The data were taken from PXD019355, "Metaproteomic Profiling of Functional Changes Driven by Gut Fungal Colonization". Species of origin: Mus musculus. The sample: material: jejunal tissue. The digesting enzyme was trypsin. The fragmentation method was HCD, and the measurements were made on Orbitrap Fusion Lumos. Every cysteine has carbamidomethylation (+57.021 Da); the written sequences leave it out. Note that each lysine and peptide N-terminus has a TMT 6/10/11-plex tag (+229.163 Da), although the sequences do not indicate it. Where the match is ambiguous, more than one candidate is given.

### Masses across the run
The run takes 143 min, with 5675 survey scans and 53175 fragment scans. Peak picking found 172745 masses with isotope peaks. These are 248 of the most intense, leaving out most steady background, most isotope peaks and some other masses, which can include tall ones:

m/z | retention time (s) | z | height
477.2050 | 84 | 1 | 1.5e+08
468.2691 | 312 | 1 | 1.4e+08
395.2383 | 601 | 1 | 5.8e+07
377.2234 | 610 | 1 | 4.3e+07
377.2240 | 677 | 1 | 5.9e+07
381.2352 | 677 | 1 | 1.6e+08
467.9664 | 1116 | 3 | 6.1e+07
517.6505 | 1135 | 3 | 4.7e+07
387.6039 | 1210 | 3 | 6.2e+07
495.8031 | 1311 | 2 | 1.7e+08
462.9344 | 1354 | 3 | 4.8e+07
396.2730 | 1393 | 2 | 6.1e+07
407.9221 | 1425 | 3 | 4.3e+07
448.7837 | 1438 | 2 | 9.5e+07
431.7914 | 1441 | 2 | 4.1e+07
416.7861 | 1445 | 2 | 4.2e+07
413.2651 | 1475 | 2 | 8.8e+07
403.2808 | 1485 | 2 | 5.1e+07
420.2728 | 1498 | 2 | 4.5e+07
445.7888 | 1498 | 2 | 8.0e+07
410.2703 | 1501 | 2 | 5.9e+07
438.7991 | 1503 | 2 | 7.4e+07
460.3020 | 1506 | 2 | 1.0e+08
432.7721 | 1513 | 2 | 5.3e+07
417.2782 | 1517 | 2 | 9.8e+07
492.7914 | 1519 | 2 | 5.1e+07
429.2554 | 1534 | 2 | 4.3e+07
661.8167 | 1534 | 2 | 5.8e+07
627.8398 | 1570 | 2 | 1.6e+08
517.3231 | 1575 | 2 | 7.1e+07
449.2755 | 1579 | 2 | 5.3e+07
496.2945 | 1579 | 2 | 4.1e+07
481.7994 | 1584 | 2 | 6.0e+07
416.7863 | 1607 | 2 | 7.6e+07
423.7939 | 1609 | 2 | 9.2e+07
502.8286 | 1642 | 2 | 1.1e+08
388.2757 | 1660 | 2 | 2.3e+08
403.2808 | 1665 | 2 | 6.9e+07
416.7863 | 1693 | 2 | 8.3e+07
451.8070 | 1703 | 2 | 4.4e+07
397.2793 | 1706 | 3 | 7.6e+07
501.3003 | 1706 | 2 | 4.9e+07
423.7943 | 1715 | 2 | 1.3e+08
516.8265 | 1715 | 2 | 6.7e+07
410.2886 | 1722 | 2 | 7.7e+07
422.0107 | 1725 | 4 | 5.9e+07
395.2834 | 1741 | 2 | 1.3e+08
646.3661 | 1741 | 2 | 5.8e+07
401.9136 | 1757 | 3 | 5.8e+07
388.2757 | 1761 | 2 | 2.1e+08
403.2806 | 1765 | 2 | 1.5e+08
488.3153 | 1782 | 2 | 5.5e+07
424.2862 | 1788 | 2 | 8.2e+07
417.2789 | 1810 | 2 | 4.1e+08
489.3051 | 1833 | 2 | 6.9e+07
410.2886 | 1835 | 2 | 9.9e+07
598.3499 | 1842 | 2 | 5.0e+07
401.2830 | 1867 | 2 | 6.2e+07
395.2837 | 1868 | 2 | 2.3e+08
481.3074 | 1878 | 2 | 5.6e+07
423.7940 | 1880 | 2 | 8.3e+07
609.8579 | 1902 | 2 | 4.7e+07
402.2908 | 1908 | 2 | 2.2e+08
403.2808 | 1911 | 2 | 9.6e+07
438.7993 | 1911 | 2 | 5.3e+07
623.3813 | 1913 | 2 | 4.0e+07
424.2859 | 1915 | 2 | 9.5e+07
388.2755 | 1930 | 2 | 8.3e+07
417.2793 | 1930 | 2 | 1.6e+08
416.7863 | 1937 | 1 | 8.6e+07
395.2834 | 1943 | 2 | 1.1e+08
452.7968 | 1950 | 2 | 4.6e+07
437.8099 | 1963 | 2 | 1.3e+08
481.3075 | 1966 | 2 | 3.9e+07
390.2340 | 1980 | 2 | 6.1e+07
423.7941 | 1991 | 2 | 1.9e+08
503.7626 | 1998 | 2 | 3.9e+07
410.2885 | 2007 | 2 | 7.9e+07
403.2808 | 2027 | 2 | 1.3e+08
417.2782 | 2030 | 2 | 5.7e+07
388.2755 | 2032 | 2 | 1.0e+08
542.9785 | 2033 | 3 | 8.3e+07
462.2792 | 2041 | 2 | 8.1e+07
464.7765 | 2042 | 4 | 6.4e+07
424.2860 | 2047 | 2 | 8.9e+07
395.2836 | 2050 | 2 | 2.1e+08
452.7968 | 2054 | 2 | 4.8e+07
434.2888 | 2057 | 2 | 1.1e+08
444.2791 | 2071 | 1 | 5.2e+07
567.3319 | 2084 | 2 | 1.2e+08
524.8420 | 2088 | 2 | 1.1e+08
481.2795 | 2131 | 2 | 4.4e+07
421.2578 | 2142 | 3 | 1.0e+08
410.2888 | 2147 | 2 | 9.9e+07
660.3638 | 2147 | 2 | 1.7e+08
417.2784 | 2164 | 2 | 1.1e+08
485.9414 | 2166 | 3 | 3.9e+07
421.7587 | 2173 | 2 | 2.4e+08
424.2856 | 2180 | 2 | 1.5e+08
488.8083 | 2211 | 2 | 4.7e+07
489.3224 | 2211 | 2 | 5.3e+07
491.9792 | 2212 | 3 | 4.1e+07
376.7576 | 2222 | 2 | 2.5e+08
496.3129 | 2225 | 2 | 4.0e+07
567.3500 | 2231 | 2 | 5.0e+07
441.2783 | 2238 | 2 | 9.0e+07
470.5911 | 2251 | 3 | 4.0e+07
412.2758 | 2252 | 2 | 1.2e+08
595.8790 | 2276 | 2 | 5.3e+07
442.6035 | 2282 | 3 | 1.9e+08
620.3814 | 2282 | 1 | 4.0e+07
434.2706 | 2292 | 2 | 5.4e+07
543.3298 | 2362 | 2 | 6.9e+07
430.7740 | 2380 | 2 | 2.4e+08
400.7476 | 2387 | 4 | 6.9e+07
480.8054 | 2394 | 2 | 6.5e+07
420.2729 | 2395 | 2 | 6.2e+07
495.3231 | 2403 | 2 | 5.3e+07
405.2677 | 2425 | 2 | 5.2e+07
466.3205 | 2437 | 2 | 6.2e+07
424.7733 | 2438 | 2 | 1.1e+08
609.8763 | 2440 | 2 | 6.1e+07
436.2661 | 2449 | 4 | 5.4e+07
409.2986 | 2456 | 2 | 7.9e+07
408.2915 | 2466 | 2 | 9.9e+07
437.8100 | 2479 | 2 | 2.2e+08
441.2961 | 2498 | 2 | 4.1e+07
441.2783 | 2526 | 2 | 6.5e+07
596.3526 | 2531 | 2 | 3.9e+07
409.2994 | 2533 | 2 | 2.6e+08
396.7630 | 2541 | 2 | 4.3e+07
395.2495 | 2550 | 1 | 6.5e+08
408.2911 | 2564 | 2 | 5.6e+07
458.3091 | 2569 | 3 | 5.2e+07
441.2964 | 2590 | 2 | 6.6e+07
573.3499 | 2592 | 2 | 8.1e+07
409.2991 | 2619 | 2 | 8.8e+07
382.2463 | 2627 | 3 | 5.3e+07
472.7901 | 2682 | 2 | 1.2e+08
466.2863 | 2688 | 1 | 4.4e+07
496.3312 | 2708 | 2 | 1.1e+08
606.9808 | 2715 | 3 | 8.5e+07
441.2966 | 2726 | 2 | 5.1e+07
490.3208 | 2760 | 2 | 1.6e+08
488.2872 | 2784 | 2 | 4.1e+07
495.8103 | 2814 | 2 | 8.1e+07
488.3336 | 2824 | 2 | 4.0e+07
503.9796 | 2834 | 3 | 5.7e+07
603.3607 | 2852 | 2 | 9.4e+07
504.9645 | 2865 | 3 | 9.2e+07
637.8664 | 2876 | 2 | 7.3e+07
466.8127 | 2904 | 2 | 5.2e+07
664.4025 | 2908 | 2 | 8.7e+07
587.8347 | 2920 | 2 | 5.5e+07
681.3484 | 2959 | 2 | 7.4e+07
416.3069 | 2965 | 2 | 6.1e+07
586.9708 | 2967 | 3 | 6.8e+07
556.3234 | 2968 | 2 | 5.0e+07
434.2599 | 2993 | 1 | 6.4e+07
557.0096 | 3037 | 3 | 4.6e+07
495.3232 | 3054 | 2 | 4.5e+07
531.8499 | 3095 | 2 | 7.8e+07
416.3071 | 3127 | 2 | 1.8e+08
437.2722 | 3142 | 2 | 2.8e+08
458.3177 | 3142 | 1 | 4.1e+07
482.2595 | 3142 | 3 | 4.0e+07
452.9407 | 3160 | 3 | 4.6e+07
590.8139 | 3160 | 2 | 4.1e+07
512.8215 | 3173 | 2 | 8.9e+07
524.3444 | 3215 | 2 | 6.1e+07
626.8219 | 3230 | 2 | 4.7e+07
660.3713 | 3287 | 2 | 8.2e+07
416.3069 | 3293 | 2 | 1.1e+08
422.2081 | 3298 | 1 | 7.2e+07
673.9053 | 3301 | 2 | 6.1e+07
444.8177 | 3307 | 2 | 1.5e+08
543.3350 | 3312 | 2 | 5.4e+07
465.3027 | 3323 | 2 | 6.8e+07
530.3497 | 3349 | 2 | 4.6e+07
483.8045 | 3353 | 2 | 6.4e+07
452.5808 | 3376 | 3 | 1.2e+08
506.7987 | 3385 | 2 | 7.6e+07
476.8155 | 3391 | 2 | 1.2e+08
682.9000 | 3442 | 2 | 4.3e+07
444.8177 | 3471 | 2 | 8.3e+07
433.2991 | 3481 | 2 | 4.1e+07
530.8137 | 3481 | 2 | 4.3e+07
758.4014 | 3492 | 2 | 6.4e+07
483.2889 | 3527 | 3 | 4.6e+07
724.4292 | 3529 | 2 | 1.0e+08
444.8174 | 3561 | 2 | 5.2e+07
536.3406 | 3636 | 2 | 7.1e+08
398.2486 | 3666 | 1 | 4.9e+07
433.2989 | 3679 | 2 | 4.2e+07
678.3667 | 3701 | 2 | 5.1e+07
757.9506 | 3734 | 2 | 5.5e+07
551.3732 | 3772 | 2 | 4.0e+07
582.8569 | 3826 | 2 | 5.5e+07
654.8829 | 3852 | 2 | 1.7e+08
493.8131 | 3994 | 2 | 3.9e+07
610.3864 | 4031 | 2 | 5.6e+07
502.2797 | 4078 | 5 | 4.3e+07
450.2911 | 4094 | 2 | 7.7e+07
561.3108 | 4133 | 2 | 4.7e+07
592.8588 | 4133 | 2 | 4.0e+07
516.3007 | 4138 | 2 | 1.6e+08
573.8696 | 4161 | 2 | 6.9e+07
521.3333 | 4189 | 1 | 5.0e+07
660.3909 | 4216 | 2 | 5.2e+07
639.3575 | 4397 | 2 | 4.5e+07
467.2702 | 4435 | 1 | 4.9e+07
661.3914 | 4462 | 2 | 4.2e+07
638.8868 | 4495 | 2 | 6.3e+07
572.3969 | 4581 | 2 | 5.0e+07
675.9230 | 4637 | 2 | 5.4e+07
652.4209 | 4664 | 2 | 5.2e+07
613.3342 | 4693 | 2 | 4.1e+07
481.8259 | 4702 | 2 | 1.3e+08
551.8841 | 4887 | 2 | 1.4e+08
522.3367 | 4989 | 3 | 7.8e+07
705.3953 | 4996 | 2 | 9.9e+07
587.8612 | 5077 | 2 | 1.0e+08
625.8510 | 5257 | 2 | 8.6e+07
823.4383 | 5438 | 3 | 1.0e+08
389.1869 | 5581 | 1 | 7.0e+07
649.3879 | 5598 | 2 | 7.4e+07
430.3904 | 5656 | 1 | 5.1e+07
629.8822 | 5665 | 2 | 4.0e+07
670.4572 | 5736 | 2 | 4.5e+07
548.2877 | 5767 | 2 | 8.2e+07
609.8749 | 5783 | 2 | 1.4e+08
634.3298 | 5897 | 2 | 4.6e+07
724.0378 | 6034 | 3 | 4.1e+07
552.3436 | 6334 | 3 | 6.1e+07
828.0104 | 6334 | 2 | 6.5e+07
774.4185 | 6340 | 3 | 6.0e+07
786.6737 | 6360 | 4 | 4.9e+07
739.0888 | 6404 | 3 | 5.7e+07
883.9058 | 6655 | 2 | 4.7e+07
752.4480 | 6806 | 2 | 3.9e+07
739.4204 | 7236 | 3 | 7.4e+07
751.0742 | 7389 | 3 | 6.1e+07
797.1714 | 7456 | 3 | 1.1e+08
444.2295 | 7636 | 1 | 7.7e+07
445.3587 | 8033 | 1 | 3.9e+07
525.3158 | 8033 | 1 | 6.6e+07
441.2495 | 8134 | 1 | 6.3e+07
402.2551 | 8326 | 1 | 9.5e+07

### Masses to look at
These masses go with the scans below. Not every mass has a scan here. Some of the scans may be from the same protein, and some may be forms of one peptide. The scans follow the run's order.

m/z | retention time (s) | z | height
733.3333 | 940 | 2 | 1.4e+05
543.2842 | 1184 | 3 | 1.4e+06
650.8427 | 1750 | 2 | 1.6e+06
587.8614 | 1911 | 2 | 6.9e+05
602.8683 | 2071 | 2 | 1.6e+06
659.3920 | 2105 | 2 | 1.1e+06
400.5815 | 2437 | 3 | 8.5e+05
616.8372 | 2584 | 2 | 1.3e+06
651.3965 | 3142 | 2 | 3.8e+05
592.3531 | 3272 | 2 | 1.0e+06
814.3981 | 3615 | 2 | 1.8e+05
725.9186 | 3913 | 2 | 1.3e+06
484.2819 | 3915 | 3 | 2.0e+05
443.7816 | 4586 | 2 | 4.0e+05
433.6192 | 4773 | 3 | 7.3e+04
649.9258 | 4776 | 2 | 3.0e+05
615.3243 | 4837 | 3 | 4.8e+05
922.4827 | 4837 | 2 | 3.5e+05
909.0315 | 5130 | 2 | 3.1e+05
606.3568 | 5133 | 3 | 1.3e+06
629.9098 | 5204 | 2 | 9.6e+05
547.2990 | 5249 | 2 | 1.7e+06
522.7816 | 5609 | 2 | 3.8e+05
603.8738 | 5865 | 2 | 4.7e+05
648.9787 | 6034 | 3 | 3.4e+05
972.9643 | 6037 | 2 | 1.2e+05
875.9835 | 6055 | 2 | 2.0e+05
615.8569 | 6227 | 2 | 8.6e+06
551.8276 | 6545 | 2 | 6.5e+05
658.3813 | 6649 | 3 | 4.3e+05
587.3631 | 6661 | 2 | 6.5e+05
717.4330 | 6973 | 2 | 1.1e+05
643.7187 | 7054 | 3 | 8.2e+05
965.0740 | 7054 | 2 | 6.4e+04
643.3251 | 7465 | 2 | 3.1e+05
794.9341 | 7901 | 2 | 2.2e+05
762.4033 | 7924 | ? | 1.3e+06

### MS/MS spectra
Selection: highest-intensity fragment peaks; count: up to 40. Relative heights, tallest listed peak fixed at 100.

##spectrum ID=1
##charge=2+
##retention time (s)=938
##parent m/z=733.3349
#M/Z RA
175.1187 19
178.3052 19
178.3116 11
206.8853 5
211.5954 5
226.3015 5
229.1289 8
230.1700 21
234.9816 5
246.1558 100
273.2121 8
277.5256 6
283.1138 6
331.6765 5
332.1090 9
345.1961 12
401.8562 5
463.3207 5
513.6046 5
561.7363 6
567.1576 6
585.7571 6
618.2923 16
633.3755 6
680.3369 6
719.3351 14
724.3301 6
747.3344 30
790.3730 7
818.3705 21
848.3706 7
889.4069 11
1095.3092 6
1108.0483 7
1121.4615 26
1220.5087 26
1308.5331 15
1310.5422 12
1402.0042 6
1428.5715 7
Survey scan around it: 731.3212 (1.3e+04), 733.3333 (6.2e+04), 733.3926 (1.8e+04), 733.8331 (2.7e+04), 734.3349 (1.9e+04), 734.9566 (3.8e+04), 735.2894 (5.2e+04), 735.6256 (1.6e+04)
Proposed peptide: DGSEEAASEDAR [0.99]
Source protein: Chloride intracellular channel protein 6 (Clic6, Q8BHB9)
Fragment assignments: y1 175.1187 | y2-NH3 229.1289 | intact tag 230.1700 | y2 246.1558 | int(SED) 332.1090 | b1 345.1961 | b4 618.2923 | y7 719.3351 | precursor-H2O²⁺ 724.3301 | b5 747.3344 | a6 790.3730 | b6 818.3705 | y8 848.3706 | b7 889.4069 | y11 1121.4615 | b10 1220.5087

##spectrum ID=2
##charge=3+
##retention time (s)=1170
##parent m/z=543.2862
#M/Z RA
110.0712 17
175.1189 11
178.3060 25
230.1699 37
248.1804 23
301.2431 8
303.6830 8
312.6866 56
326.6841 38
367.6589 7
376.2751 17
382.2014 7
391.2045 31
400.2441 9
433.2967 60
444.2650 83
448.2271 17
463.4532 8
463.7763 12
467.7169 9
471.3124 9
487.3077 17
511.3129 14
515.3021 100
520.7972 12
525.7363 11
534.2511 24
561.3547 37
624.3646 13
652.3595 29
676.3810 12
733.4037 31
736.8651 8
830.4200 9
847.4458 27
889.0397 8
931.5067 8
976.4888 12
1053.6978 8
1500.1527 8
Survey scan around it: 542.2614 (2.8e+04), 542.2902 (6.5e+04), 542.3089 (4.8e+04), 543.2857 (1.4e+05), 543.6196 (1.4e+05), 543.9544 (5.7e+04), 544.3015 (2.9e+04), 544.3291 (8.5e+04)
Proposed peptide: VDAHENGDQGK [0.99]
Source protein: Chloride intracellular channel protein 6 (Clic6, Q8BHB9)
Fragment assignments: imm H 110.0712 | intact tag 230.1699 | a1 301.2431 | b4²⁺ 326.6841 | y1 376.2751 | b5-H2O²⁺ 382.2014 | b5²⁺ 391.2045 | y2 433.2967 | b2 444.2650 | b6²⁺ 448.2271 | a3 487.3077 | b3 515.3021 | b8-NH3²⁺ 525.7363 | b8²⁺ 534.2511 | y3 561.3547 | a4 624.3646 | b4 652.3595 | y4 676.3810 | y5 733.4037 | y6-NH3 830.4200 | y6 847.4458 | y7 976.4888

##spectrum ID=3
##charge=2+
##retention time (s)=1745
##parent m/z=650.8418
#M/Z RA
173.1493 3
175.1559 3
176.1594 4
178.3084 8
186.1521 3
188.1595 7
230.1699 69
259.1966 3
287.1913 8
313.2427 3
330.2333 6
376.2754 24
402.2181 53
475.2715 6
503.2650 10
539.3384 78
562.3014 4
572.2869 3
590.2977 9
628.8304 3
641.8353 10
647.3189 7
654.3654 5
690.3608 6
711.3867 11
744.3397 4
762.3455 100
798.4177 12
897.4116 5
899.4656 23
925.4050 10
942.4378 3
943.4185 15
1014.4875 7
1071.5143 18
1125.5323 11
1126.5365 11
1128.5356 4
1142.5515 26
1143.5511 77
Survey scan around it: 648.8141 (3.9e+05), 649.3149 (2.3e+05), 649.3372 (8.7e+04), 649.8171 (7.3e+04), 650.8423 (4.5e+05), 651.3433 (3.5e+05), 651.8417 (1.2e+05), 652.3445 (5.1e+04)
Proposed peptide: GDTSGDYK [0.99]
Source protein: Annexin A5 (Anxa5, P48036)
Fragment assignments: intact tag 230.1699 | a1 259.1966 | b1 287.1913 | y1 376.2754 | b2 402.2181 | a3 475.2715 | b3 503.2650 | y2 539.3384 | a4 562.3014 | b4-H2O 572.2869 | b4 590.2977 | precursor-H2O²⁺ 641.8353 | b5 647.3189 | y3 654.3654 | y4 711.3867 | b6-H2O 744.3397 | b6 762.3455 | y5 798.4177 | a7 897.4116 | y6 899.4656 | b7 925.4050 | y7 1014.4875

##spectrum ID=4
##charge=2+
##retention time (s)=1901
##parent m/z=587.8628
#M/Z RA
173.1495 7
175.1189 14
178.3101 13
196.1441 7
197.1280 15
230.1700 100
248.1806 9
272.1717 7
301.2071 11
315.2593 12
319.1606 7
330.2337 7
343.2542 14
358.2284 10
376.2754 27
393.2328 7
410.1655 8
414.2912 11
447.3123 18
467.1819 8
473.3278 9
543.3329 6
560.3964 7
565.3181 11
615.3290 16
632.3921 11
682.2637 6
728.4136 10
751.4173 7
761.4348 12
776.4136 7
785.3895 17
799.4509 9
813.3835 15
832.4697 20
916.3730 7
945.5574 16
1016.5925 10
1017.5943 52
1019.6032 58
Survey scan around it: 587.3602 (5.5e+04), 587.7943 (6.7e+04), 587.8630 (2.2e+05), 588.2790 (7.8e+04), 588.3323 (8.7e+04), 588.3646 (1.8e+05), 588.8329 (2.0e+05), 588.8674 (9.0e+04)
Proposed peptide: LAADGAAK [0.60]
Fragment assignments: intact tag 230.1700 | a1 315.2593 | b1 343.2542 | y1 376.2754 | b2 414.2912 | y2 447.3123 | b6 728.4136 | y6 761.4348 | b7 799.4509 | y7 832.4697

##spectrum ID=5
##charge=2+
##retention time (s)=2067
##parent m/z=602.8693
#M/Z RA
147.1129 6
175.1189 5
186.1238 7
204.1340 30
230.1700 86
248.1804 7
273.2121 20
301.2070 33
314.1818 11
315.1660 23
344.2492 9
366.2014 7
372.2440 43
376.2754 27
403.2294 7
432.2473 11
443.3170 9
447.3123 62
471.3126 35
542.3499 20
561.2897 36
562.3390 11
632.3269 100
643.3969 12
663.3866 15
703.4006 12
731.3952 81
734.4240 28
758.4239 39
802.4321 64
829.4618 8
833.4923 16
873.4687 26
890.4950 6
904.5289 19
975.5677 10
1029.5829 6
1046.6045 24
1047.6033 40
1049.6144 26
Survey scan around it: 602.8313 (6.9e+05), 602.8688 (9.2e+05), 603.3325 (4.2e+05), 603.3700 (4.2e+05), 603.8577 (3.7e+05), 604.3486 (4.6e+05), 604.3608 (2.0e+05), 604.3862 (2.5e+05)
Proposed peptide: AAVATDAK [0.99]
Source protein: Glutathione hydrolase 1 proenzyme (Ggt1, Q60928)
Fragment assignments: intact tag 230.1700 | a1 273.2121 | b1 301.2070 | a2 344.2492 | b2 372.2440 | y1 376.2754 | a3 443.3170 | y2 447.3123 | b3 471.3126 | b4 542.3499 | y3 562.3390 | b5 643.3969 | y4 663.3866 | y5 734.4240 | b6 758.4239 | b7 829.4618 | y6 833.4923 | y7 904.5289

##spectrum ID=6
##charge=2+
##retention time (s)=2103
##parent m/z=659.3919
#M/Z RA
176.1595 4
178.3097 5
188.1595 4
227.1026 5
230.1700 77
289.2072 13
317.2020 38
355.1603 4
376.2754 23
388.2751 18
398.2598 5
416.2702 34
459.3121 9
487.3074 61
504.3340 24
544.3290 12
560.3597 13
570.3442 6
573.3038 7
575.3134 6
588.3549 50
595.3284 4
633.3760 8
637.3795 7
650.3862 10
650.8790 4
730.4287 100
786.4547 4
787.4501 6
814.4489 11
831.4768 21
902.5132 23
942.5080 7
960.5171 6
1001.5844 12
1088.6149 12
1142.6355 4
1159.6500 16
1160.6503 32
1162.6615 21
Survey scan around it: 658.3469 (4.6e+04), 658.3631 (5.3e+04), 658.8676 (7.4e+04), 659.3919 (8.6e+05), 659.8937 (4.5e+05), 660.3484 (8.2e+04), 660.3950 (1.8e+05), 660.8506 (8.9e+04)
Proposed peptide: SVATPEQK [0.99]
Source protein: Glutathione hydrolase 1 proenzyme (Ggt1, Q60928)
Fragment assignments: int(PE) 227.1026 | intact tag 230.1700 | a1 289.2072 | b1 317.2020 | int(PEQ) 355.1603 | y1 376.2754 | a2 388.2751 | b2-H2O 398.2598 | b2 416.2702 | a3 459.3121 | b3 487.3074 | y2 504.3340 | a4 560.3597 | b4-H2O 570.3442 | b4 588.3549 | y3 633.3760 | precursor-H2O²⁺ 650.3862 | precursor-NH3²⁺ 650.8790 | y4 730.4287 | a6 786.4547 | b6 814.4489 | y5 831.4768 | y6 902.5132 | b7 942.5080 | y7 1001.5844

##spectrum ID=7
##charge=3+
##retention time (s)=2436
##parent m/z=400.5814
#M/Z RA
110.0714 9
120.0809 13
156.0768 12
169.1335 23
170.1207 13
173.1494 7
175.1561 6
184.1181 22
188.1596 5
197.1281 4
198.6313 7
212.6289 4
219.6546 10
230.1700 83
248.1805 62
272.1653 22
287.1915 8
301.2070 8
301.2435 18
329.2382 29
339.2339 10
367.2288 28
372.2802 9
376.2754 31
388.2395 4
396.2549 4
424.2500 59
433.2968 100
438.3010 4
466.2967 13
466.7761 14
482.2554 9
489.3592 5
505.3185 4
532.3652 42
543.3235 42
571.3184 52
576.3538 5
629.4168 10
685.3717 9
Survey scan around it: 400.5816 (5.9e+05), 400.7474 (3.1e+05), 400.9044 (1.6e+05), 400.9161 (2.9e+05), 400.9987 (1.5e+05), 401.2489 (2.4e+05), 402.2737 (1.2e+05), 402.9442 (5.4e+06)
Proposed peptide: HGFPVGK [0.99]
Source protein: Glutathione hydrolase 1 proenzyme (Ggt1, Q60928)
Fragment assignments: imm H 110.0714 | imm F 120.0809 | int(PV-CO) 169.1335 | b1²⁺ 184.1181 | int(PV) 197.1281 | b2²⁺ 212.6289 | intact tag 230.1700 | a1 339.2339 | b1 367.2288 | y1 376.2754 | a2 396.2549 | b2 424.2500 | y2 433.2968 | y3 532.3652 | a3 543.3235 | b3 571.3184 | y4 629.4168

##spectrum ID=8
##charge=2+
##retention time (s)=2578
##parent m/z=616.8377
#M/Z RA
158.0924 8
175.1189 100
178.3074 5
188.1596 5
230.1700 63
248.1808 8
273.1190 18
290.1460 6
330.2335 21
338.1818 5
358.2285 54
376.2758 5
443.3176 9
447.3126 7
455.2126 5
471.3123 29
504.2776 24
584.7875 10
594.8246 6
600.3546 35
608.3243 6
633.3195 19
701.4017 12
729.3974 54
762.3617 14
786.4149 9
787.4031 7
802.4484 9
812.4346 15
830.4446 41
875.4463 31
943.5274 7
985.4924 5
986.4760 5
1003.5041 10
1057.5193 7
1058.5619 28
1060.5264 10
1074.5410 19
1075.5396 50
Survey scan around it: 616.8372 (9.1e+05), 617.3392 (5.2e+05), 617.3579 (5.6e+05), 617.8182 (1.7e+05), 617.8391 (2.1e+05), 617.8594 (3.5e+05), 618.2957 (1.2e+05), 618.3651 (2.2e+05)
Proposed peptide: QIEETIDR [0.99]
Source protein: Annexin A5 (Anxa5, P48036)
Fragment assignments: y1-NH3 158.0924 | y1 175.1189 | intact tag 230.1700 | y2-NH3 273.1190 | y2 290.1460 | a1 330.2335 | b1 358.2285 | a2 443.3176 | b2 471.3123 | y4 504.2776 | b3 600.3546 | precursor-NH3²⁺ 608.3243 | y5 633.3195 | a4 701.4017 | b4 729.3974 | y6 762.3617 | a5 802.4484 | b5-H2O 812.4346 | b5 830.4446 | y7 875.4463 | b6 943.5274 | b7 1058.5619

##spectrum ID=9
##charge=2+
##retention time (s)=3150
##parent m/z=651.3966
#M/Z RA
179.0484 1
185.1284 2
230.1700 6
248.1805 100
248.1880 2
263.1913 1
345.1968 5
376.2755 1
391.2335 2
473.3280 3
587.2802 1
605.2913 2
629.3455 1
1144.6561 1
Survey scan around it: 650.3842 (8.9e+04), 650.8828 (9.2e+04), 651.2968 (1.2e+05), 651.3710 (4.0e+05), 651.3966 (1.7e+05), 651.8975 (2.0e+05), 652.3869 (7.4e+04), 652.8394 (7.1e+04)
Proposed peptide: DVQGISPK [0.90]
Source protein: Kunitz-type protease inhibitor 1 (Spint1, Q9R097)
Fragment assignments: intact tag 230.1700 | b1 345.1968 | y1 376.2755 | y2 473.3280 | b4 629.3455

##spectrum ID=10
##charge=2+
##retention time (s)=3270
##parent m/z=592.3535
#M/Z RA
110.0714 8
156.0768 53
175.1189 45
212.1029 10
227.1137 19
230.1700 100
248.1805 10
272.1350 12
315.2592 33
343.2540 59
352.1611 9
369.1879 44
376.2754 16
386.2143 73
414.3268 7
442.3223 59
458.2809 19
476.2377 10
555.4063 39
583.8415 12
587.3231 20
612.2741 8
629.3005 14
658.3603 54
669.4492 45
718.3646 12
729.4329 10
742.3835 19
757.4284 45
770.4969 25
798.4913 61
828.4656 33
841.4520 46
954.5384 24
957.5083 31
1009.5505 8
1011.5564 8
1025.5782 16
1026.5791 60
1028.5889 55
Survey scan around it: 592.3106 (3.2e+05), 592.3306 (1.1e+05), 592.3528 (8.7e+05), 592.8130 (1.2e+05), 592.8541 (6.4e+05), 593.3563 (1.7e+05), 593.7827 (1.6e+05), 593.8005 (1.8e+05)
Proposed peptide: LVINEPNR [0.99]
Source protein: Harmonin (Ush1c, Q9ES64)
Fragment assignments: y1 175.1189 | int(PN) 212.1029 | intact tag 230.1700 | y2-NH3 272.1350 | a1 315.2592 | b1 343.2540 | y3-NH3 369.1879 | y3 386.2143 | a2 414.3268 | b2 442.3223 | b3 555.4063 | precursor-NH3²⁺ 583.8415 | y5-NH3 612.2741 | y5 629.3005 | b4 669.4492 | y6 742.3835 | a5 770.4969 | b5 798.4913 | y7 841.4520

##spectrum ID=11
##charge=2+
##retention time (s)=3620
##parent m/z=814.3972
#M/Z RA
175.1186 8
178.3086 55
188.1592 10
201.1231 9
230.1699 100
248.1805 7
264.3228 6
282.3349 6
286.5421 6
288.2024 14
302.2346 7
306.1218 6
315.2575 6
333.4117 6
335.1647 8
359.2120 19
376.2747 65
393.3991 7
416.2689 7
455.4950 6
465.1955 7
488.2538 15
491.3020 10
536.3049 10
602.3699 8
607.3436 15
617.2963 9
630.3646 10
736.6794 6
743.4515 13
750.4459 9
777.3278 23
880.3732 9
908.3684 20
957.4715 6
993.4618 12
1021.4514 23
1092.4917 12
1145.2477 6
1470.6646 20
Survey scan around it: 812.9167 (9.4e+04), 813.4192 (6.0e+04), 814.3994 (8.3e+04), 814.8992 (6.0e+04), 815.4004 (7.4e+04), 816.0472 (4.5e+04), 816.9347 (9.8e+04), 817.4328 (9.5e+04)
Proposed peptide: EEECMLACK [0.99]
Source protein: Kunitz-type protease inhibitor 1 (Spint1, Q9R097)
Fragment assignments: intact tag 230.1699 | b1 359.2120 | y1 376.2747 | b2 488.2538 | y2 536.3049 | y3 607.3436 | b3 617.2963 | b4 777.3278 | a5 880.3732 | b5 908.3684 | a6 993.4618 | b6 1021.4514 | b7 1092.4917

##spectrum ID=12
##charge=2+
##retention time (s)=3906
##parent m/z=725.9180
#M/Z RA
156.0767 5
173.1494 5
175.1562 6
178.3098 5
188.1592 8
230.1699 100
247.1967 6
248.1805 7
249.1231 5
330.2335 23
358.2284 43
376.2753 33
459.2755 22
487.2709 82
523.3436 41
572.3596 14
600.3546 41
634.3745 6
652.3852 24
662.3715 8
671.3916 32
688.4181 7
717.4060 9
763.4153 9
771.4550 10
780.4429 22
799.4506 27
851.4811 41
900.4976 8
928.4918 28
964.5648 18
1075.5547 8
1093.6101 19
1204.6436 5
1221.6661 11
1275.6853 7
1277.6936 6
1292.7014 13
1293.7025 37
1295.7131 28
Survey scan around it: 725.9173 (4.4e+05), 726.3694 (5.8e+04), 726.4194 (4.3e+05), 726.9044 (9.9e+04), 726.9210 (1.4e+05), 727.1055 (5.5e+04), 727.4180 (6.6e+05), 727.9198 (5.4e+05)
Proposed peptide: QEIAQEFK [0.99]
Source protein: Annexin A5 (Anxa5, P48036)
Fragment assignments: intact tag 230.1699 | a1 330.2335 | b1 358.2284 | y1 376.2753 | a2 459.2755 | b2 487.2709 | y2 523.3436 | a3 572.3596 | b3 600.3546 | y3-H2O 634.3745 | y3 652.3852 | b4 671.3916 | precursor-NH3²⁺ 717.4060 | y4-NH3 763.4153 | a5 771.4550 | y4 780.4429 | b5 799.4506 | y5 851.4811 | a6 900.4976 | b6 928.4918 | y6 964.5648 | b7 1075.5547 | y7 1093.6101

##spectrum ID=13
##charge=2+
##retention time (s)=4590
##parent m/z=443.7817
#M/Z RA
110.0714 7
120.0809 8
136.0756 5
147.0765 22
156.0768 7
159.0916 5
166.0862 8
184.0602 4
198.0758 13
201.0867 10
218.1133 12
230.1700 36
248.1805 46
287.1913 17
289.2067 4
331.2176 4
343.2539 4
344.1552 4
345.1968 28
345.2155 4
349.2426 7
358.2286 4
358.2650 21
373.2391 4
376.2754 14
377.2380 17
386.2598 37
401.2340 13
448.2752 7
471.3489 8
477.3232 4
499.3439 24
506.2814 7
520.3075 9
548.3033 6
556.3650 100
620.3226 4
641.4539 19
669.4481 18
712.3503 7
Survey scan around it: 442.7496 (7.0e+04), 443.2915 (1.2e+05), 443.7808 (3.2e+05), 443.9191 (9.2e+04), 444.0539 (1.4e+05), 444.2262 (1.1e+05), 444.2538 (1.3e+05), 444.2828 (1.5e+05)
Proposed peptide: GVIGIAQ [0.98]
Source protein: Superoxide dismutase [Cu-Zn] (Sod1, P08228)
Fragment assignments: y1 147.0765 | y2-NH3 201.0867 | y2 218.1133 | intact tag 230.1700 | b1 287.1913 | a2 358.2650 | b2 386.2598 | a3 471.3489 | b3 499.3439 | b4 556.3650 | a5 641.4539 | b5 669.4481

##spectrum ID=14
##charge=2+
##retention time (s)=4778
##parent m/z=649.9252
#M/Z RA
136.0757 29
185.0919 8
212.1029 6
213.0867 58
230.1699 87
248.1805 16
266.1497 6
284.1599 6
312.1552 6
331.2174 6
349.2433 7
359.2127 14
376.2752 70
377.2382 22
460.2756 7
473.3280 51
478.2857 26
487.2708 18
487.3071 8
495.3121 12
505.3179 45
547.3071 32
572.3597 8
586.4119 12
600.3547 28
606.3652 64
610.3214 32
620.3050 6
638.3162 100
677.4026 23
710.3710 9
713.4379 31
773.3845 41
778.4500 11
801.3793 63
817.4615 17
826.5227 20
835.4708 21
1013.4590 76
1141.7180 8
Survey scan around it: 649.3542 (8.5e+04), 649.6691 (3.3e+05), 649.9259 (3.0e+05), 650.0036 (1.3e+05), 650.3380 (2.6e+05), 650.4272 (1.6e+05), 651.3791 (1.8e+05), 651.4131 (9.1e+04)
Proposed peptide: EQLILPK [0.99]
Source protein: Harmonin (Ush1c, Q9ES64)
Fragment assignments: intact tag 230.1699 | a1 331.2174 | b1 359.2127 | y1 376.2752 | y2 473.3280 | b2 487.2708 | a3 572.3597 | y3 586.4119 | b3 600.3547 | b4 713.4379 | b5 826.5227
Likely co-fragmented peptide: FTCYPDVGTATEK, 3+, precursor 649.67. Ions: b2 478.2857 | y2 505.3179 | y3 606.3652 | b3 638.3162 | y4 677.4026 | y5 778.4500 | b4 801.3793 | y6 835.4708 | b6 1013.4590

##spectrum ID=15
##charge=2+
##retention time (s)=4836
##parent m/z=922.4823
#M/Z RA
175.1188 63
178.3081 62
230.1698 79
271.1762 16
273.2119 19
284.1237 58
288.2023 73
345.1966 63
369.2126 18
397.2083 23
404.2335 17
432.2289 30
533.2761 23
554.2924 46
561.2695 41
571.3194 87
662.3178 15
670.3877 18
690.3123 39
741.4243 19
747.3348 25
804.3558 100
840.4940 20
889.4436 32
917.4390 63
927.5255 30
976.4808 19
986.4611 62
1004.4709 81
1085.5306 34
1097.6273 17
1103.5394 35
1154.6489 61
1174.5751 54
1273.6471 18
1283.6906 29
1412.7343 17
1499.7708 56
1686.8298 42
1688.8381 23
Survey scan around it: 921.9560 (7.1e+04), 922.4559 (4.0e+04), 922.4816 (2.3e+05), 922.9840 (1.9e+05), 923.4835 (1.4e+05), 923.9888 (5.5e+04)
Proposed peptide: DSEEGGLSVAVPGEIR [0.99]
Source protein: Glutathione hydrolase 1 proenzyme (Ggt1, Q60928)
Fragment assignments: y1 175.1188 | intact tag 230.1698 | y2-NH3 271.1762 | int(PGE) 284.1237 | y2 288.2023 | b1 345.1966 | int(PGEI) 397.2083 | a2 404.2335 | b2 432.2289 | a3 533.2761 | y5-NH3 554.2924 | b3 561.2695 | y5 571.3194 | a4 662.3178 | y6 670.3877 | b4 690.3123 | y7 741.4243 | b5 747.3348 | b6 804.3558 | y8 840.4940 | a7 889.4436 | b7 917.4390 | y9 927.5255 | a8 976.4808 | b8-H2O 986.4611 | b8 1004.4709 | b9-H2O 1085.5306 | y11 1097.6273 | b9 1103.5394 | y12 1154.6489 | b10 1174.5751 | b11 1273.6471 | y13 1283.6906 | y14 1412.7343 | y15 1499.7708

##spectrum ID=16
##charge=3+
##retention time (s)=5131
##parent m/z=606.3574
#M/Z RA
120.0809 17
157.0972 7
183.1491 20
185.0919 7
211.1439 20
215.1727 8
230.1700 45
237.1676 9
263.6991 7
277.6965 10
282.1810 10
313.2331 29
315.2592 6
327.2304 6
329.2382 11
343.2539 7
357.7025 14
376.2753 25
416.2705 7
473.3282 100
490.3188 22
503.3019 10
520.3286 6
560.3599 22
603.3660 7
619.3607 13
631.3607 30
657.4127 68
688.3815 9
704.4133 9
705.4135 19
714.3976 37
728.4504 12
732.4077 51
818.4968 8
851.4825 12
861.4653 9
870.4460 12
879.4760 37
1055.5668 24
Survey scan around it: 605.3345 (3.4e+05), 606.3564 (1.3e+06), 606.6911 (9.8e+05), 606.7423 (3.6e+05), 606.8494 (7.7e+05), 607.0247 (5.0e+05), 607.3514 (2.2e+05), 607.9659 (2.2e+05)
Proposed peptide: VSSQTFPLAPSPK [0.99]
Source protein: ATP synthase F(0) complex subunit 8 (Mtatp8, P03930)
Fragment assignments: imm F 120.0809 | int(PS-CO) 157.0972 | int(PL-CO) 183.1491 | int(PS) 185.0919 | int(PL) 211.1439 | intact tag 230.1700 | y2²⁺ 237.1676 | int(PLA) 282.1810 | b1 329.2382 | y1 376.2753 | b2 416.2705 | y2 473.3282 | b3 503.3019 | y3 560.3599 | a4 603.3660 | b4 631.3607 | y4 657.4127 | a5 704.4133 | b5-H2O 714.3976 | y5 728.4504 | b5 732.4077 | a6 851.4825 | b6-H2O 861.4653 | b6 879.4760

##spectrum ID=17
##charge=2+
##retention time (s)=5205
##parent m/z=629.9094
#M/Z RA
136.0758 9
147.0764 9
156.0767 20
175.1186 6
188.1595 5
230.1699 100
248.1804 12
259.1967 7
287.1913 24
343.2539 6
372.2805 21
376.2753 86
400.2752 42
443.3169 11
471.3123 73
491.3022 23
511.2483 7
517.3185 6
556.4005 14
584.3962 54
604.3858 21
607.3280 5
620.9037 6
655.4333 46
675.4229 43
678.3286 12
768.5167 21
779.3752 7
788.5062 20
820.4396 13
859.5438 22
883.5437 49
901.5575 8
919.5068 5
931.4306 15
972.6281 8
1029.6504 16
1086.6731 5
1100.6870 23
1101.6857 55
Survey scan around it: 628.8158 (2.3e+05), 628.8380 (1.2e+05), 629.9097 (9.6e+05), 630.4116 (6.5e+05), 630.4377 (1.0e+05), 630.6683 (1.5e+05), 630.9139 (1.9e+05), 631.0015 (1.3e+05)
Proposed peptide: GLAIALDK [0.99]
Source protein: Glutathione hydrolase 1 proenzyme (Ggt1, Q60928)
Fragment assignments: intact tag 230.1699 | a1 259.1967 | b1 287.1913 | a2 372.2805 | y1 376.2753 | b2 400.2752 | a3 443.3169 | b3 471.3123 | y2 491.3022 | a4 556.4005 | b4 584.3962 | y3 604.3858 | precursor-H2O²⁺ 620.9037 | b5 655.4333 | y4 675.4229 | b6 768.5167 | y5 788.5062 | y6 859.5438 | b7 883.5437 | y7 972.6281

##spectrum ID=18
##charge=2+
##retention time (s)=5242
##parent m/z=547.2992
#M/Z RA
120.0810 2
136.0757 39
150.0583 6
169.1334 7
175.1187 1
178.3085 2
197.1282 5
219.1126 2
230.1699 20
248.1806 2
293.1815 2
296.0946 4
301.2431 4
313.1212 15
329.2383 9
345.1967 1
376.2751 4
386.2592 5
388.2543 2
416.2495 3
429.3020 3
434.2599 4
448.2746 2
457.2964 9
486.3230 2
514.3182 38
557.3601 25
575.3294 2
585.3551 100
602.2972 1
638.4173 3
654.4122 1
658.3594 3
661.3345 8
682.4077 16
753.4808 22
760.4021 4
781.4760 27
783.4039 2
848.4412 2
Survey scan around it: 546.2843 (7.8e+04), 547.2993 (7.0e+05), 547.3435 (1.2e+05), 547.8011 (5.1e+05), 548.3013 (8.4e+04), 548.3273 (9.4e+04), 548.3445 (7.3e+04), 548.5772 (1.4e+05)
Proposed peptide: VGAGAPVYM [0.99]
Source protein: Histone H2A type 2-B (H2ac21, Q64522) (or a close relative)
Fragment assignments: imm Y 136.0757 | y1 150.0583 | int(PV-CO) 169.1334 | int(PV) 197.1282 | intact tag 230.1699 | a1 301.2431 | y2 313.1212 | b1 329.2383 | b2 386.2592 | a3 429.3020 | b3 457.2964 | a4 486.3230 | b4 514.3182 | a5 557.3601 | b5 585.3551 | a6 654.4122 | b6 682.4077 | a7 753.4808 | b7 781.4760

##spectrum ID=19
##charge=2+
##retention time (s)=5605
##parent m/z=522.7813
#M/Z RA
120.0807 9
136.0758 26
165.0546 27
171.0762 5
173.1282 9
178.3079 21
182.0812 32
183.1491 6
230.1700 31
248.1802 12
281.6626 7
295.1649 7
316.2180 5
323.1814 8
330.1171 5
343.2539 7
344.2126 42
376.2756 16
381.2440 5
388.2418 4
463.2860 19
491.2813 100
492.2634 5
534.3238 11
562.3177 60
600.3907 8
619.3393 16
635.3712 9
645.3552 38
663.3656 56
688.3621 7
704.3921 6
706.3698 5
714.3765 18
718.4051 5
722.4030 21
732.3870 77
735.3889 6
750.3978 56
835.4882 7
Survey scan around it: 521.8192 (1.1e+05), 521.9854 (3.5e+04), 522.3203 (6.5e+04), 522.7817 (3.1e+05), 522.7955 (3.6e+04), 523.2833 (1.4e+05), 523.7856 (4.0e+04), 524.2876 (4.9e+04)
Proposed peptide: NFATSLY [0.99]
Source protein: Annexin A5 (Anxa5, P48036)
Fragment assignments: imm F 120.0807 | imm Y 136.0758 | y1 182.0812 | intact tag 230.1700 | y2 295.1649 | a1 316.2180 | b1 344.2126 | a2 463.2860 | b2 491.2813 | a3 534.3238 | b3 562.3177 | a4 635.3712 | b4-H2O 645.3552 | b4 663.3656 | a5 722.4030 | b5-H2O 732.3870 | b5 750.3978

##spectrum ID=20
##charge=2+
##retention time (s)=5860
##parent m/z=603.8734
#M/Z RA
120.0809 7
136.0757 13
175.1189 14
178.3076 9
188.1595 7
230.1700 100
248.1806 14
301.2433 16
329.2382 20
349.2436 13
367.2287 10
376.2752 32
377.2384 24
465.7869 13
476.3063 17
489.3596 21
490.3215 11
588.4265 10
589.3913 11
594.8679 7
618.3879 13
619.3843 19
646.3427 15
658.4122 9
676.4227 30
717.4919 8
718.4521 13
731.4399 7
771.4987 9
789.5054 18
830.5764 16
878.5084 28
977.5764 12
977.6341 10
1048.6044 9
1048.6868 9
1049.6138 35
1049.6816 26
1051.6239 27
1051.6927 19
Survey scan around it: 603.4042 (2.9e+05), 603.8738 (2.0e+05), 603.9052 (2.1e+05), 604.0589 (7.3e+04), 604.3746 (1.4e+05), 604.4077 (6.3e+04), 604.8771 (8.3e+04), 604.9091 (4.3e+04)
Proposed peptide: VFISLVGSR [0.99]
Source protein: Harmonin (Ush1c, Q9ES64)
Fragment assignments: imm F 120.0809 | y1 175.1189 | intact tag 230.1700 | a1 301.2433 | b1 329.2382 | b2 476.3063 | b3 589.3913 | precursor-H2O²⁺ 594.8679 | b4-H2O 658.4122 | b4 676.4227 | y7 731.4399 | b5-H2O 771.4987 | b5 789.5054 | y8 878.5084

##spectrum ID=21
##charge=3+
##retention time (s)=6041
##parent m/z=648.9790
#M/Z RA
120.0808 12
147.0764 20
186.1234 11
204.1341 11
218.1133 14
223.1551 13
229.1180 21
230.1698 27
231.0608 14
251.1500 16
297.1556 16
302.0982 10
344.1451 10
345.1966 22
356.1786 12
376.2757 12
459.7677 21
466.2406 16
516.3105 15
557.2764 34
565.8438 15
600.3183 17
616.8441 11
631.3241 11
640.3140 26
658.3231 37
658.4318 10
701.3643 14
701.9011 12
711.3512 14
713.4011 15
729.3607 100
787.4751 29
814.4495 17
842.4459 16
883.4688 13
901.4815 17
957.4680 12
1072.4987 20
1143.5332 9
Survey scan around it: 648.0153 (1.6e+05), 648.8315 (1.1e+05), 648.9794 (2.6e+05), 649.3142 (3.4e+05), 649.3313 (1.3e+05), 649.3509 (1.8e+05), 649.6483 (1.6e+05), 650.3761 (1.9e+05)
Proposed peptide: DPDTAIDDAQVELDAQ [0.99]
Source protein: Annexin A5 (Anxa5, P48036)
Fragment assignments: y1 147.0764 | y2 218.1133 | int(ID) 229.1180 | intact tag 230.1698 | int(DD) 231.0608 | int(DDA) 302.0982 | int(IDD) 344.1451 | b1 345.1966 | b3 557.2764 | b4-H2O 640.3140 | b4 658.3231 | a5 701.3643 | b5-H2O 711.3512 | b5 729.3607 | a6 814.4495 | b6 842.4459 | b7 957.4680 | b8 1072.4987 | b9 1143.5332

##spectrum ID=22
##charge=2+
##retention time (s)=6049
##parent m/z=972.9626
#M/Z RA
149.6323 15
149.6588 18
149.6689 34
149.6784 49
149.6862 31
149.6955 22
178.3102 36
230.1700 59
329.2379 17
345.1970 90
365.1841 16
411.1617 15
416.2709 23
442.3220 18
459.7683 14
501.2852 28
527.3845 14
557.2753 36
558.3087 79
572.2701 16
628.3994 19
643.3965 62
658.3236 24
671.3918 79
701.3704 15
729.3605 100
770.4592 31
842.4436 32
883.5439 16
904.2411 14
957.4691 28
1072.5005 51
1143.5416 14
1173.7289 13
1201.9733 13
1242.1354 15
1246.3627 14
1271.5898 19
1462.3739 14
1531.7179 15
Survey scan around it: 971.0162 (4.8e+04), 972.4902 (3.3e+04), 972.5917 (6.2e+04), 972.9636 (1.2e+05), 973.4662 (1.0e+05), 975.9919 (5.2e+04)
The same neutral mass as scan 21, in a different charge state and at about the same time. Recurring here: that scan's b1, b3, b4, b5, b6, b7, b8 and b9.
Proposed peptide: DPDTAIDDAQVELDAQ [0.99]
Source protein: Annexin A5 (Anxa5, P48036)
Fragment assignments: intact tag 230.1700 | b1 345.1970 | b3 557.2753 | b4 658.3236 | a5 701.3704 | b5 729.3605 | b6 842.4436 | b7 957.4691 | b8 1072.5005 | b9 1143.5416 | b10 1271.5898

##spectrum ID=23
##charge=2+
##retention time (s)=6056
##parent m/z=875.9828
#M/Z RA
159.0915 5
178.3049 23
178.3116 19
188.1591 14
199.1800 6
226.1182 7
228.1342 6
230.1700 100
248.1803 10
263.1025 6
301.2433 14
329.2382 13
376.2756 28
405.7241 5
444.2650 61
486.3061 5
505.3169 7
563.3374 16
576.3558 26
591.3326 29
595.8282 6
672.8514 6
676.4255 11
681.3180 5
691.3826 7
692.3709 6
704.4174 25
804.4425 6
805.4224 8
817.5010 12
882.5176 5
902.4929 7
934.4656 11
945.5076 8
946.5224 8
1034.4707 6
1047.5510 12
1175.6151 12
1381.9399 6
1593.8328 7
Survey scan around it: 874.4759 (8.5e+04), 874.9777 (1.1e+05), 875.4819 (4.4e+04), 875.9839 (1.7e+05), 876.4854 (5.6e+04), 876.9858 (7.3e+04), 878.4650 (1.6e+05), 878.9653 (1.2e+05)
Proposed peptide: VDFLIENDAEK [0.99]
Source protein: Harmonin (Ush1c, Q9ES64)
Fragment assignments: intact tag 230.1700 | int(DF) 263.1025 | a1 301.2433 | b1 329.2382 | y1 376.2756 | b2 444.2650 | y2 505.3169 | a3 563.3374 | y3 576.3558 | b3 591.3326 | a4 676.4255 | y4 691.3826 | b4 704.4174 | y5 805.4224 | b5 817.5010 | y6 934.4656 | y7 1047.5510 | b8 1175.6151

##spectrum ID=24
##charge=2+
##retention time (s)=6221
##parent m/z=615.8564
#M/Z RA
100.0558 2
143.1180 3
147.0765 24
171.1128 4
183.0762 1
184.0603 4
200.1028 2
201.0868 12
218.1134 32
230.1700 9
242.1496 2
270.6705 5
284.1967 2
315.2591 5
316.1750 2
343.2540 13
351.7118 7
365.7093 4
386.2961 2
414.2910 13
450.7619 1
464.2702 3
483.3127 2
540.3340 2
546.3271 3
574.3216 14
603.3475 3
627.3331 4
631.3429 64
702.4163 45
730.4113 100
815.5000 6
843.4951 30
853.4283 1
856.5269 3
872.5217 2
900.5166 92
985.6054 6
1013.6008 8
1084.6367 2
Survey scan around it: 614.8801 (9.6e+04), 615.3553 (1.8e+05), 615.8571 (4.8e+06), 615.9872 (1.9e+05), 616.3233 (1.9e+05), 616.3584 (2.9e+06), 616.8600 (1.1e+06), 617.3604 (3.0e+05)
Against scan 13, this peptide measures about 344.15 Da heavier. Shared peaks include that scan's y1 and y2. Shifted by that mass: scan 13's b1 to 631.3429 (b4 here), b2 to 730.4113 (b5 here), b3 to 843.4951 (b6 here), b4 to 900.5166 (b7 here), b5 to 1013.6008 (b8 here).
Proposed peptide: LACGVIGIAQ [0.99]
Source protein: Superoxide dismutase [Cu-Zn] (Sod1, P08228)
Fragment assignments: int(IG-CO) 143.1180 | y1 147.0765 | int(IG) 171.1128 | y2-H2O 200.1028 | y2-NH3 201.0868 | y2 218.1134 | intact tag 230.1700 | int(GIA) 242.1496 | int(IGI) 284.1967 | a1 315.2591 | b1 343.2540 | a2 386.2961 | b2 414.2910 | a3 546.3271 | b3 574.3216 | a4 603.3475 | b4 631.3429 | a5 702.4163 | b5 730.4113 | a6 815.5000 | b6 843.4951 | a7 872.5217 | b7 900.5166 | a8 985.6054 | b8 1013.6008 | b9 1084.6367

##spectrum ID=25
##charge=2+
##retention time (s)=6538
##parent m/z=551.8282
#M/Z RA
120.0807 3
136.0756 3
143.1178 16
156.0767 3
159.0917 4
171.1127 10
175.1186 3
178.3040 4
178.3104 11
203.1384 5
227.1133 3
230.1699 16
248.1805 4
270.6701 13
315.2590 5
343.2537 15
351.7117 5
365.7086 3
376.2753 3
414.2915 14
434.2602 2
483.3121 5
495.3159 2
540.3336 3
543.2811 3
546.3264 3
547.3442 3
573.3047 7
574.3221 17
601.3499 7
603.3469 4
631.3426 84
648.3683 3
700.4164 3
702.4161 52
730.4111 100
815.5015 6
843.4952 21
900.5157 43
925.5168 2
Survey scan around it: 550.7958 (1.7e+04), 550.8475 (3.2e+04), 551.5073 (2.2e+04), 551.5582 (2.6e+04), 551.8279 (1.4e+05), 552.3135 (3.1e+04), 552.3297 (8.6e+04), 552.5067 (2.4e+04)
Relative to scan 24, the neutral mass is about 128.06 Da lighter. The peaks in common include scan 24's b1, b2, b3, b4, b5, b6 and b7.
Proposed peptide: LACGVIGIA [0.99]
Source protein: Superoxide dismutase [Cu-Zn] (Sod1, P08228)
Fragment assignments: int(IG-CO) 143.1178 | int(IG) 171.1127 | y2 203.1384 | intact tag 230.1699 | a1 315.2590 | b1 343.2537 | b2 414.2915 | a3 546.3264 | b3 574.3221 | a4 603.3469 | b4 631.3426 | a5 702.4161 | b5 730.4111 | a6 815.5015 | b6 843.4952 | b7 900.5157

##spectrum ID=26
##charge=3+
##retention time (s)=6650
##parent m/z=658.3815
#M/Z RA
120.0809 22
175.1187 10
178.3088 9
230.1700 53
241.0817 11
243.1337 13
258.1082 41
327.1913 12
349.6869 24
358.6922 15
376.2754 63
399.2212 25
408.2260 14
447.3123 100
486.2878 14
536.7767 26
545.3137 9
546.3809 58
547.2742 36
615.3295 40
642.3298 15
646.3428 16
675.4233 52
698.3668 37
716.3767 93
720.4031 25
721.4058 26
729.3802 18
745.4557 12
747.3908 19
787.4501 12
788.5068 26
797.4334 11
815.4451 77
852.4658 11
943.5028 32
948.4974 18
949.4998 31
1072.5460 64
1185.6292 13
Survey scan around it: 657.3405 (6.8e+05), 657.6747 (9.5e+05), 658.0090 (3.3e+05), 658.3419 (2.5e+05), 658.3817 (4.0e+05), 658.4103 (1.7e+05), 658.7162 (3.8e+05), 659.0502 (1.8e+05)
Proposed peptide: QGAETVQELLEVAK [0.99]
Source protein: Ectonucleoside triphosphate diphosphohydrolase 5 (Entpd5, Q9WUZ9)
Fragment assignments: intact tag 230.1700 | int(EL) 243.1337 | int(QE) 258.1082 | y1 376.2754 | y2 447.3123 | b3 486.2878 | y3 546.3809 | b4 615.3295 | y4 675.4233 | b5-H2O 698.3668 | b5 716.3767 | a6 787.4501 | y5 788.5068 | b6-H2O 797.4334 | b6 815.4451 | b7 943.5028 | b8 1072.5460 | b9 1185.6292

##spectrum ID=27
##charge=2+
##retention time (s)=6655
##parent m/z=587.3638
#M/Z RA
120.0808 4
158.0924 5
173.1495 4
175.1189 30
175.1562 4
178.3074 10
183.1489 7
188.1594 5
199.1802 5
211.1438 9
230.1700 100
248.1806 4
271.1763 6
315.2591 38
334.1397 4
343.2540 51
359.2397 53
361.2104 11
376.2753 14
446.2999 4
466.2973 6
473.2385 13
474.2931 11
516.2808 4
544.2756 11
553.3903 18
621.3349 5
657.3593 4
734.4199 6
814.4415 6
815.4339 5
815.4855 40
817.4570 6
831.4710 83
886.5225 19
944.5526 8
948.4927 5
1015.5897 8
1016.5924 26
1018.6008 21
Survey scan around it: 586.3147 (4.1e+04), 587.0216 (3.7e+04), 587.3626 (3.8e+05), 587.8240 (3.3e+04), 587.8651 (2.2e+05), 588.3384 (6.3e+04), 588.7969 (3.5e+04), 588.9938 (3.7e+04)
Proposed peptide: LPLFDAIR [0.99]
Source protein: Harmonin (Ush1c, Q9ES64)
Fragment assignments: imm F 120.0808 | y1-NH3 158.0924 | y1 175.1189 | int(PL-CO) 183.1489 | int(PL) 211.1438 | intact tag 230.1700 | y2-NH3 271.1763 | a1 315.2591 | int(FDA) 334.1397 | b1 343.2540 | y3 359.2397 | int(PLFD) 473.2385 | int(PLFDA) 544.2756 | b3 553.3903 | y5 621.3349 | int(PLFDAI) 657.3593 | y6 734.4199 | y7-NH3 814.4415 | b5 815.4855 | y7 831.4710 | b6 886.5225

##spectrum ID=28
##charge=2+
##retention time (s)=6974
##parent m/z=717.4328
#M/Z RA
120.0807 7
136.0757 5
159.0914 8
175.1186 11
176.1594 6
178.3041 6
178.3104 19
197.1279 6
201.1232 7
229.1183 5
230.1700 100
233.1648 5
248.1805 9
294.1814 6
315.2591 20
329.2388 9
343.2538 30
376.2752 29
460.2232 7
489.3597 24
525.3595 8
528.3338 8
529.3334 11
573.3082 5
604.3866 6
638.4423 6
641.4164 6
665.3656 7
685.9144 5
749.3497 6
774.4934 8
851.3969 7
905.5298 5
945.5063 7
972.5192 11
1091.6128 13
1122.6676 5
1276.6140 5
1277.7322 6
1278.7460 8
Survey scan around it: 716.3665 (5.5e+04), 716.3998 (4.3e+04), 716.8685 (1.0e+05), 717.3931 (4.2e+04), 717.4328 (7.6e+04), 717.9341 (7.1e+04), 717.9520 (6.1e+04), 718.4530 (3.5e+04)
Proposed peptide: IWMGIDLK [0.99]
Source protein: Kunitz-type protease inhibitor 1 (Spint1, Q9R097)
Fragment assignments: imm W 159.0914 | intact tag 230.1700 | a1 315.2591 | b1 343.2538 | y1 376.2752 | y2 489.3597 | b2 529.3334 | y3 604.3866 | y5 774.4934 | y6 905.5298 | b6 945.5063 | y7 1091.6128

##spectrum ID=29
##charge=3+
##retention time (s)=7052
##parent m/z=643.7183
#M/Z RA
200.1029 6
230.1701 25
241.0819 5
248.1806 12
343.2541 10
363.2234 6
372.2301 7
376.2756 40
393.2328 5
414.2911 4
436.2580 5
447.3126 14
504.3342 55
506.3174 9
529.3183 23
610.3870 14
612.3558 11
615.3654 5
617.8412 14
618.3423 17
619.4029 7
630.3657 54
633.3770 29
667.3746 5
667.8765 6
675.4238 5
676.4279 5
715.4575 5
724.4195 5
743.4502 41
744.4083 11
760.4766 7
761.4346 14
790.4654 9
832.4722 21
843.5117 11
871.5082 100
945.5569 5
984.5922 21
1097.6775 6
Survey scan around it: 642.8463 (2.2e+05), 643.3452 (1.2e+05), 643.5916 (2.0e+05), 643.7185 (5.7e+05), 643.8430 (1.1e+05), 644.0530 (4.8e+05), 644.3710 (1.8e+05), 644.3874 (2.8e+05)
Proposed peptide: LADTLQILAQEGAK [0.99]
Source protein: Glutathione hydrolase 1 proenzyme (Ggt1, Q60928)
Fragment assignments: int(AQ) 200.1029 | intact tag 230.1701 | b1 343.2541 | y1 376.2756 | b2 414.2911 | y2 447.3126 | y3 504.3342 | b3 529.3183 | b4-H2O 612.3558 | y4-H2O 615.3654 | b4 630.3657 | y4 633.3770 | a5 715.4575 | b5 743.4502 | y5-NH3 744.4083 | y5 761.4346 | y6 832.4722 | a6 843.5117 | b6 871.5082 | y7 945.5569 | b7 984.5922 | b8 1097.6775

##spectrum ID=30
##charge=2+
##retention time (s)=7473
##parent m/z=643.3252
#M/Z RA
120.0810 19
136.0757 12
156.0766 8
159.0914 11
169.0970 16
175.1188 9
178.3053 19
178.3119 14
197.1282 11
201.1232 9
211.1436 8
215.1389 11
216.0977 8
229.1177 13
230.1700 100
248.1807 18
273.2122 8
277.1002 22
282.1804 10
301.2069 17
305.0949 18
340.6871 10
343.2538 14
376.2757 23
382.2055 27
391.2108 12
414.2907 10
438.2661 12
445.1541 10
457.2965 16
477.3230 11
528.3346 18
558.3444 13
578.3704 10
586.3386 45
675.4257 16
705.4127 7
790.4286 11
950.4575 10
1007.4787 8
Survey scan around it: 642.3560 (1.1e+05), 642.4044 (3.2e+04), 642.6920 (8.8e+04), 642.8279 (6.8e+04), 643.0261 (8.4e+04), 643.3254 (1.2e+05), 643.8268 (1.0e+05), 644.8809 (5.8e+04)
Proposed peptide: GGLEFGCGLF [0.99]
Source protein: Harmonin (Ush1c, Q9ES64)
Fragment assignments: imm F 120.0810 | intact tag 230.1700 | b3 457.2965 | a4 558.3444 | b4 586.3386 | b6 790.4286 | b7 950.4575 | b8 1007.4787

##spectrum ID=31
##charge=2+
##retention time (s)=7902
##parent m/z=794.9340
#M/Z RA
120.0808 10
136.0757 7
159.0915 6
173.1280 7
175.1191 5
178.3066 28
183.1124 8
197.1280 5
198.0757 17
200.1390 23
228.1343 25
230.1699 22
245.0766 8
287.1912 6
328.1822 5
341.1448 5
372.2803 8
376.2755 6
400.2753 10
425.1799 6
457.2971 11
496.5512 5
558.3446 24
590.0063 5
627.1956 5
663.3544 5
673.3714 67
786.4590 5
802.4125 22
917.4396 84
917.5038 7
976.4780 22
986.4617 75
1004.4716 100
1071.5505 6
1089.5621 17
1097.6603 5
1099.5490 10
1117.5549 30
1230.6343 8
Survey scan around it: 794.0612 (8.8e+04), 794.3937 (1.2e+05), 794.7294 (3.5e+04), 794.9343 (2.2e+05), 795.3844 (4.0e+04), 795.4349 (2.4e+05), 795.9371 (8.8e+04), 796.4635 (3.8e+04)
Proposed peptide: GLGTDEDSILNLL [0.99]
Source protein: Annexin A5 (Anxa5, P48036)
Fragment assignments: int(LN-CO) 200.1390 | int(LN) 228.1343 | intact tag 230.1699 | int(DE) 245.0766 | b1 287.1912 | a2 372.2803 | b2 400.2753 | b3 457.2971 | b4 558.3446 | b5 673.3714 | b6 802.4125 | b7 917.4396 | a8 976.4780 | b8-H2O 986.4617 | b8 1004.4716 | a9 1089.5621 | b9-H2O 1099.5490 | b9 1117.5549 | b10 1230.6343

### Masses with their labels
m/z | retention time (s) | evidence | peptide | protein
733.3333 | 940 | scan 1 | DGSEEAASEDAR | Clic6
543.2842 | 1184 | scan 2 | VDAHENGDQGK | Clic6
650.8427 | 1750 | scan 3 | GDTSGDYK | Anxa5
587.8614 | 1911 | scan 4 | LAADGAAK (uncertain) | -
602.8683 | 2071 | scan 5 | AAVATDAK | Ggt1
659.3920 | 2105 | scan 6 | SVATPEQK | Ggt1
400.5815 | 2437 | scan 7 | HGFPVGK | Ggt1
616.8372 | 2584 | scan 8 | QIEETIDR | Anxa5
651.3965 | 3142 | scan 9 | DVQGISPK | Spint1
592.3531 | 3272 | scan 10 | LVINEPNR | Ush1c
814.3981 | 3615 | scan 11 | EEECMLACK | Spint1
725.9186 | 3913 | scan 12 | QEIAQEFK | Anxa5
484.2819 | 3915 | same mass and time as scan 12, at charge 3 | QEIAQEFK | Anxa5
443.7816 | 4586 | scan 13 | GVIGIAQ | Sod1
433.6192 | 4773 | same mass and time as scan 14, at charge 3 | EQLILPK | Ush1c
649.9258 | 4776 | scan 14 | EQLILPK | Ush1c
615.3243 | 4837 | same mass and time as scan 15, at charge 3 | DSEEGGLSVAVPGEIR | Ggt1
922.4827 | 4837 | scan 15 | DSEEGGLSVAVPGEIR | Ggt1
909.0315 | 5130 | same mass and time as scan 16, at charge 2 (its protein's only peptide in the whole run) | VSSQTFPLAPSPK | Mtatp8 (rests on one peptide)
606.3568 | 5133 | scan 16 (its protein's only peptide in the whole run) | VSSQTFPLAPSPK | Mtatp8 (rests on one peptide)
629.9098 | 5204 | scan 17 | GLAIALDK | Ggt1
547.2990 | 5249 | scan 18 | VGAGAPVYM | H2ac21 (or a close relative)
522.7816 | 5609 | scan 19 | NFATSLY | Anxa5
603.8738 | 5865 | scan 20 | VFISLVGSR | Ush1c
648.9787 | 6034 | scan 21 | DPDTAIDDAQVELDAQ | Anxa5
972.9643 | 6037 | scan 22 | DPDTAIDDAQVELDAQ | Anxa5
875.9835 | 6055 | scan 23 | VDFLIENDAEK | Ush1c
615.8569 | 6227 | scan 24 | LACGVIGIAQ | Sod1
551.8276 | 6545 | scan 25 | LACGVIGIA | Sod1
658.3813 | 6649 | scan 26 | QGAETVQELLEVAK | Entpd5
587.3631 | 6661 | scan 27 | LPLFDAIR | Ush1c
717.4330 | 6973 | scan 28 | IWMGIDLK | Spint1
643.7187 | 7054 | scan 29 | LADTLQILAQEGAK | Ggt1
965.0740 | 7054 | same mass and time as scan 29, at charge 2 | LADTLQILAQEGAK | Ggt1
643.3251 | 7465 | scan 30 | GGLEFGCGLF | Ush1c
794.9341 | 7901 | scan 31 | GLGTDEDSILNLL | Anxa5
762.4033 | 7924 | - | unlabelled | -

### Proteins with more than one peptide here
- Scans 1 and 2: 2 peptides of Chloride intracellular channel protein 6 (Clic6, Q8BHB9). These scans cover residues 250-272 of its 596 residues.
- Scans 3, 8, 12, 19, 21, 22 and 31: 6 peptides of Annexin A5 (Anxa5, P48036). These scans cover residues 28-40, 49-56, 160-175, 218-225, 289-295 and 300-307 of its 319 residues.
- Scans 5, 6, 7, 15, 17 and 29: 6 peptides of Glutathione hydrolase 1 proenzyme (Ggt1, Q60928). These scans cover residues 40-47, 123-138, 165-179, 212-225 and 301-308 of its 568 residues.
- Scans 9, 11 and 28: 3 peptides of Kunitz-type protease inhibitor 1 (Spint1, Q9R097). These scans cover residues 159-166 and 287-303 of its 507 residues.
- Scans 10, 14, 20, 23, 27 and 30: 6 peptides of Harmonin (Ush1c, Q9ES64). These scans cover residues 13-23, 48-63, 104-113, 212-220 and 382-388 of its 910 residues.
- Scans 13, 24 and 25: 3 peptides of Superoxide dismutase [Cu-Zn] (Sod1, P08228). These scans cover residues 145-154 of its 154 residues.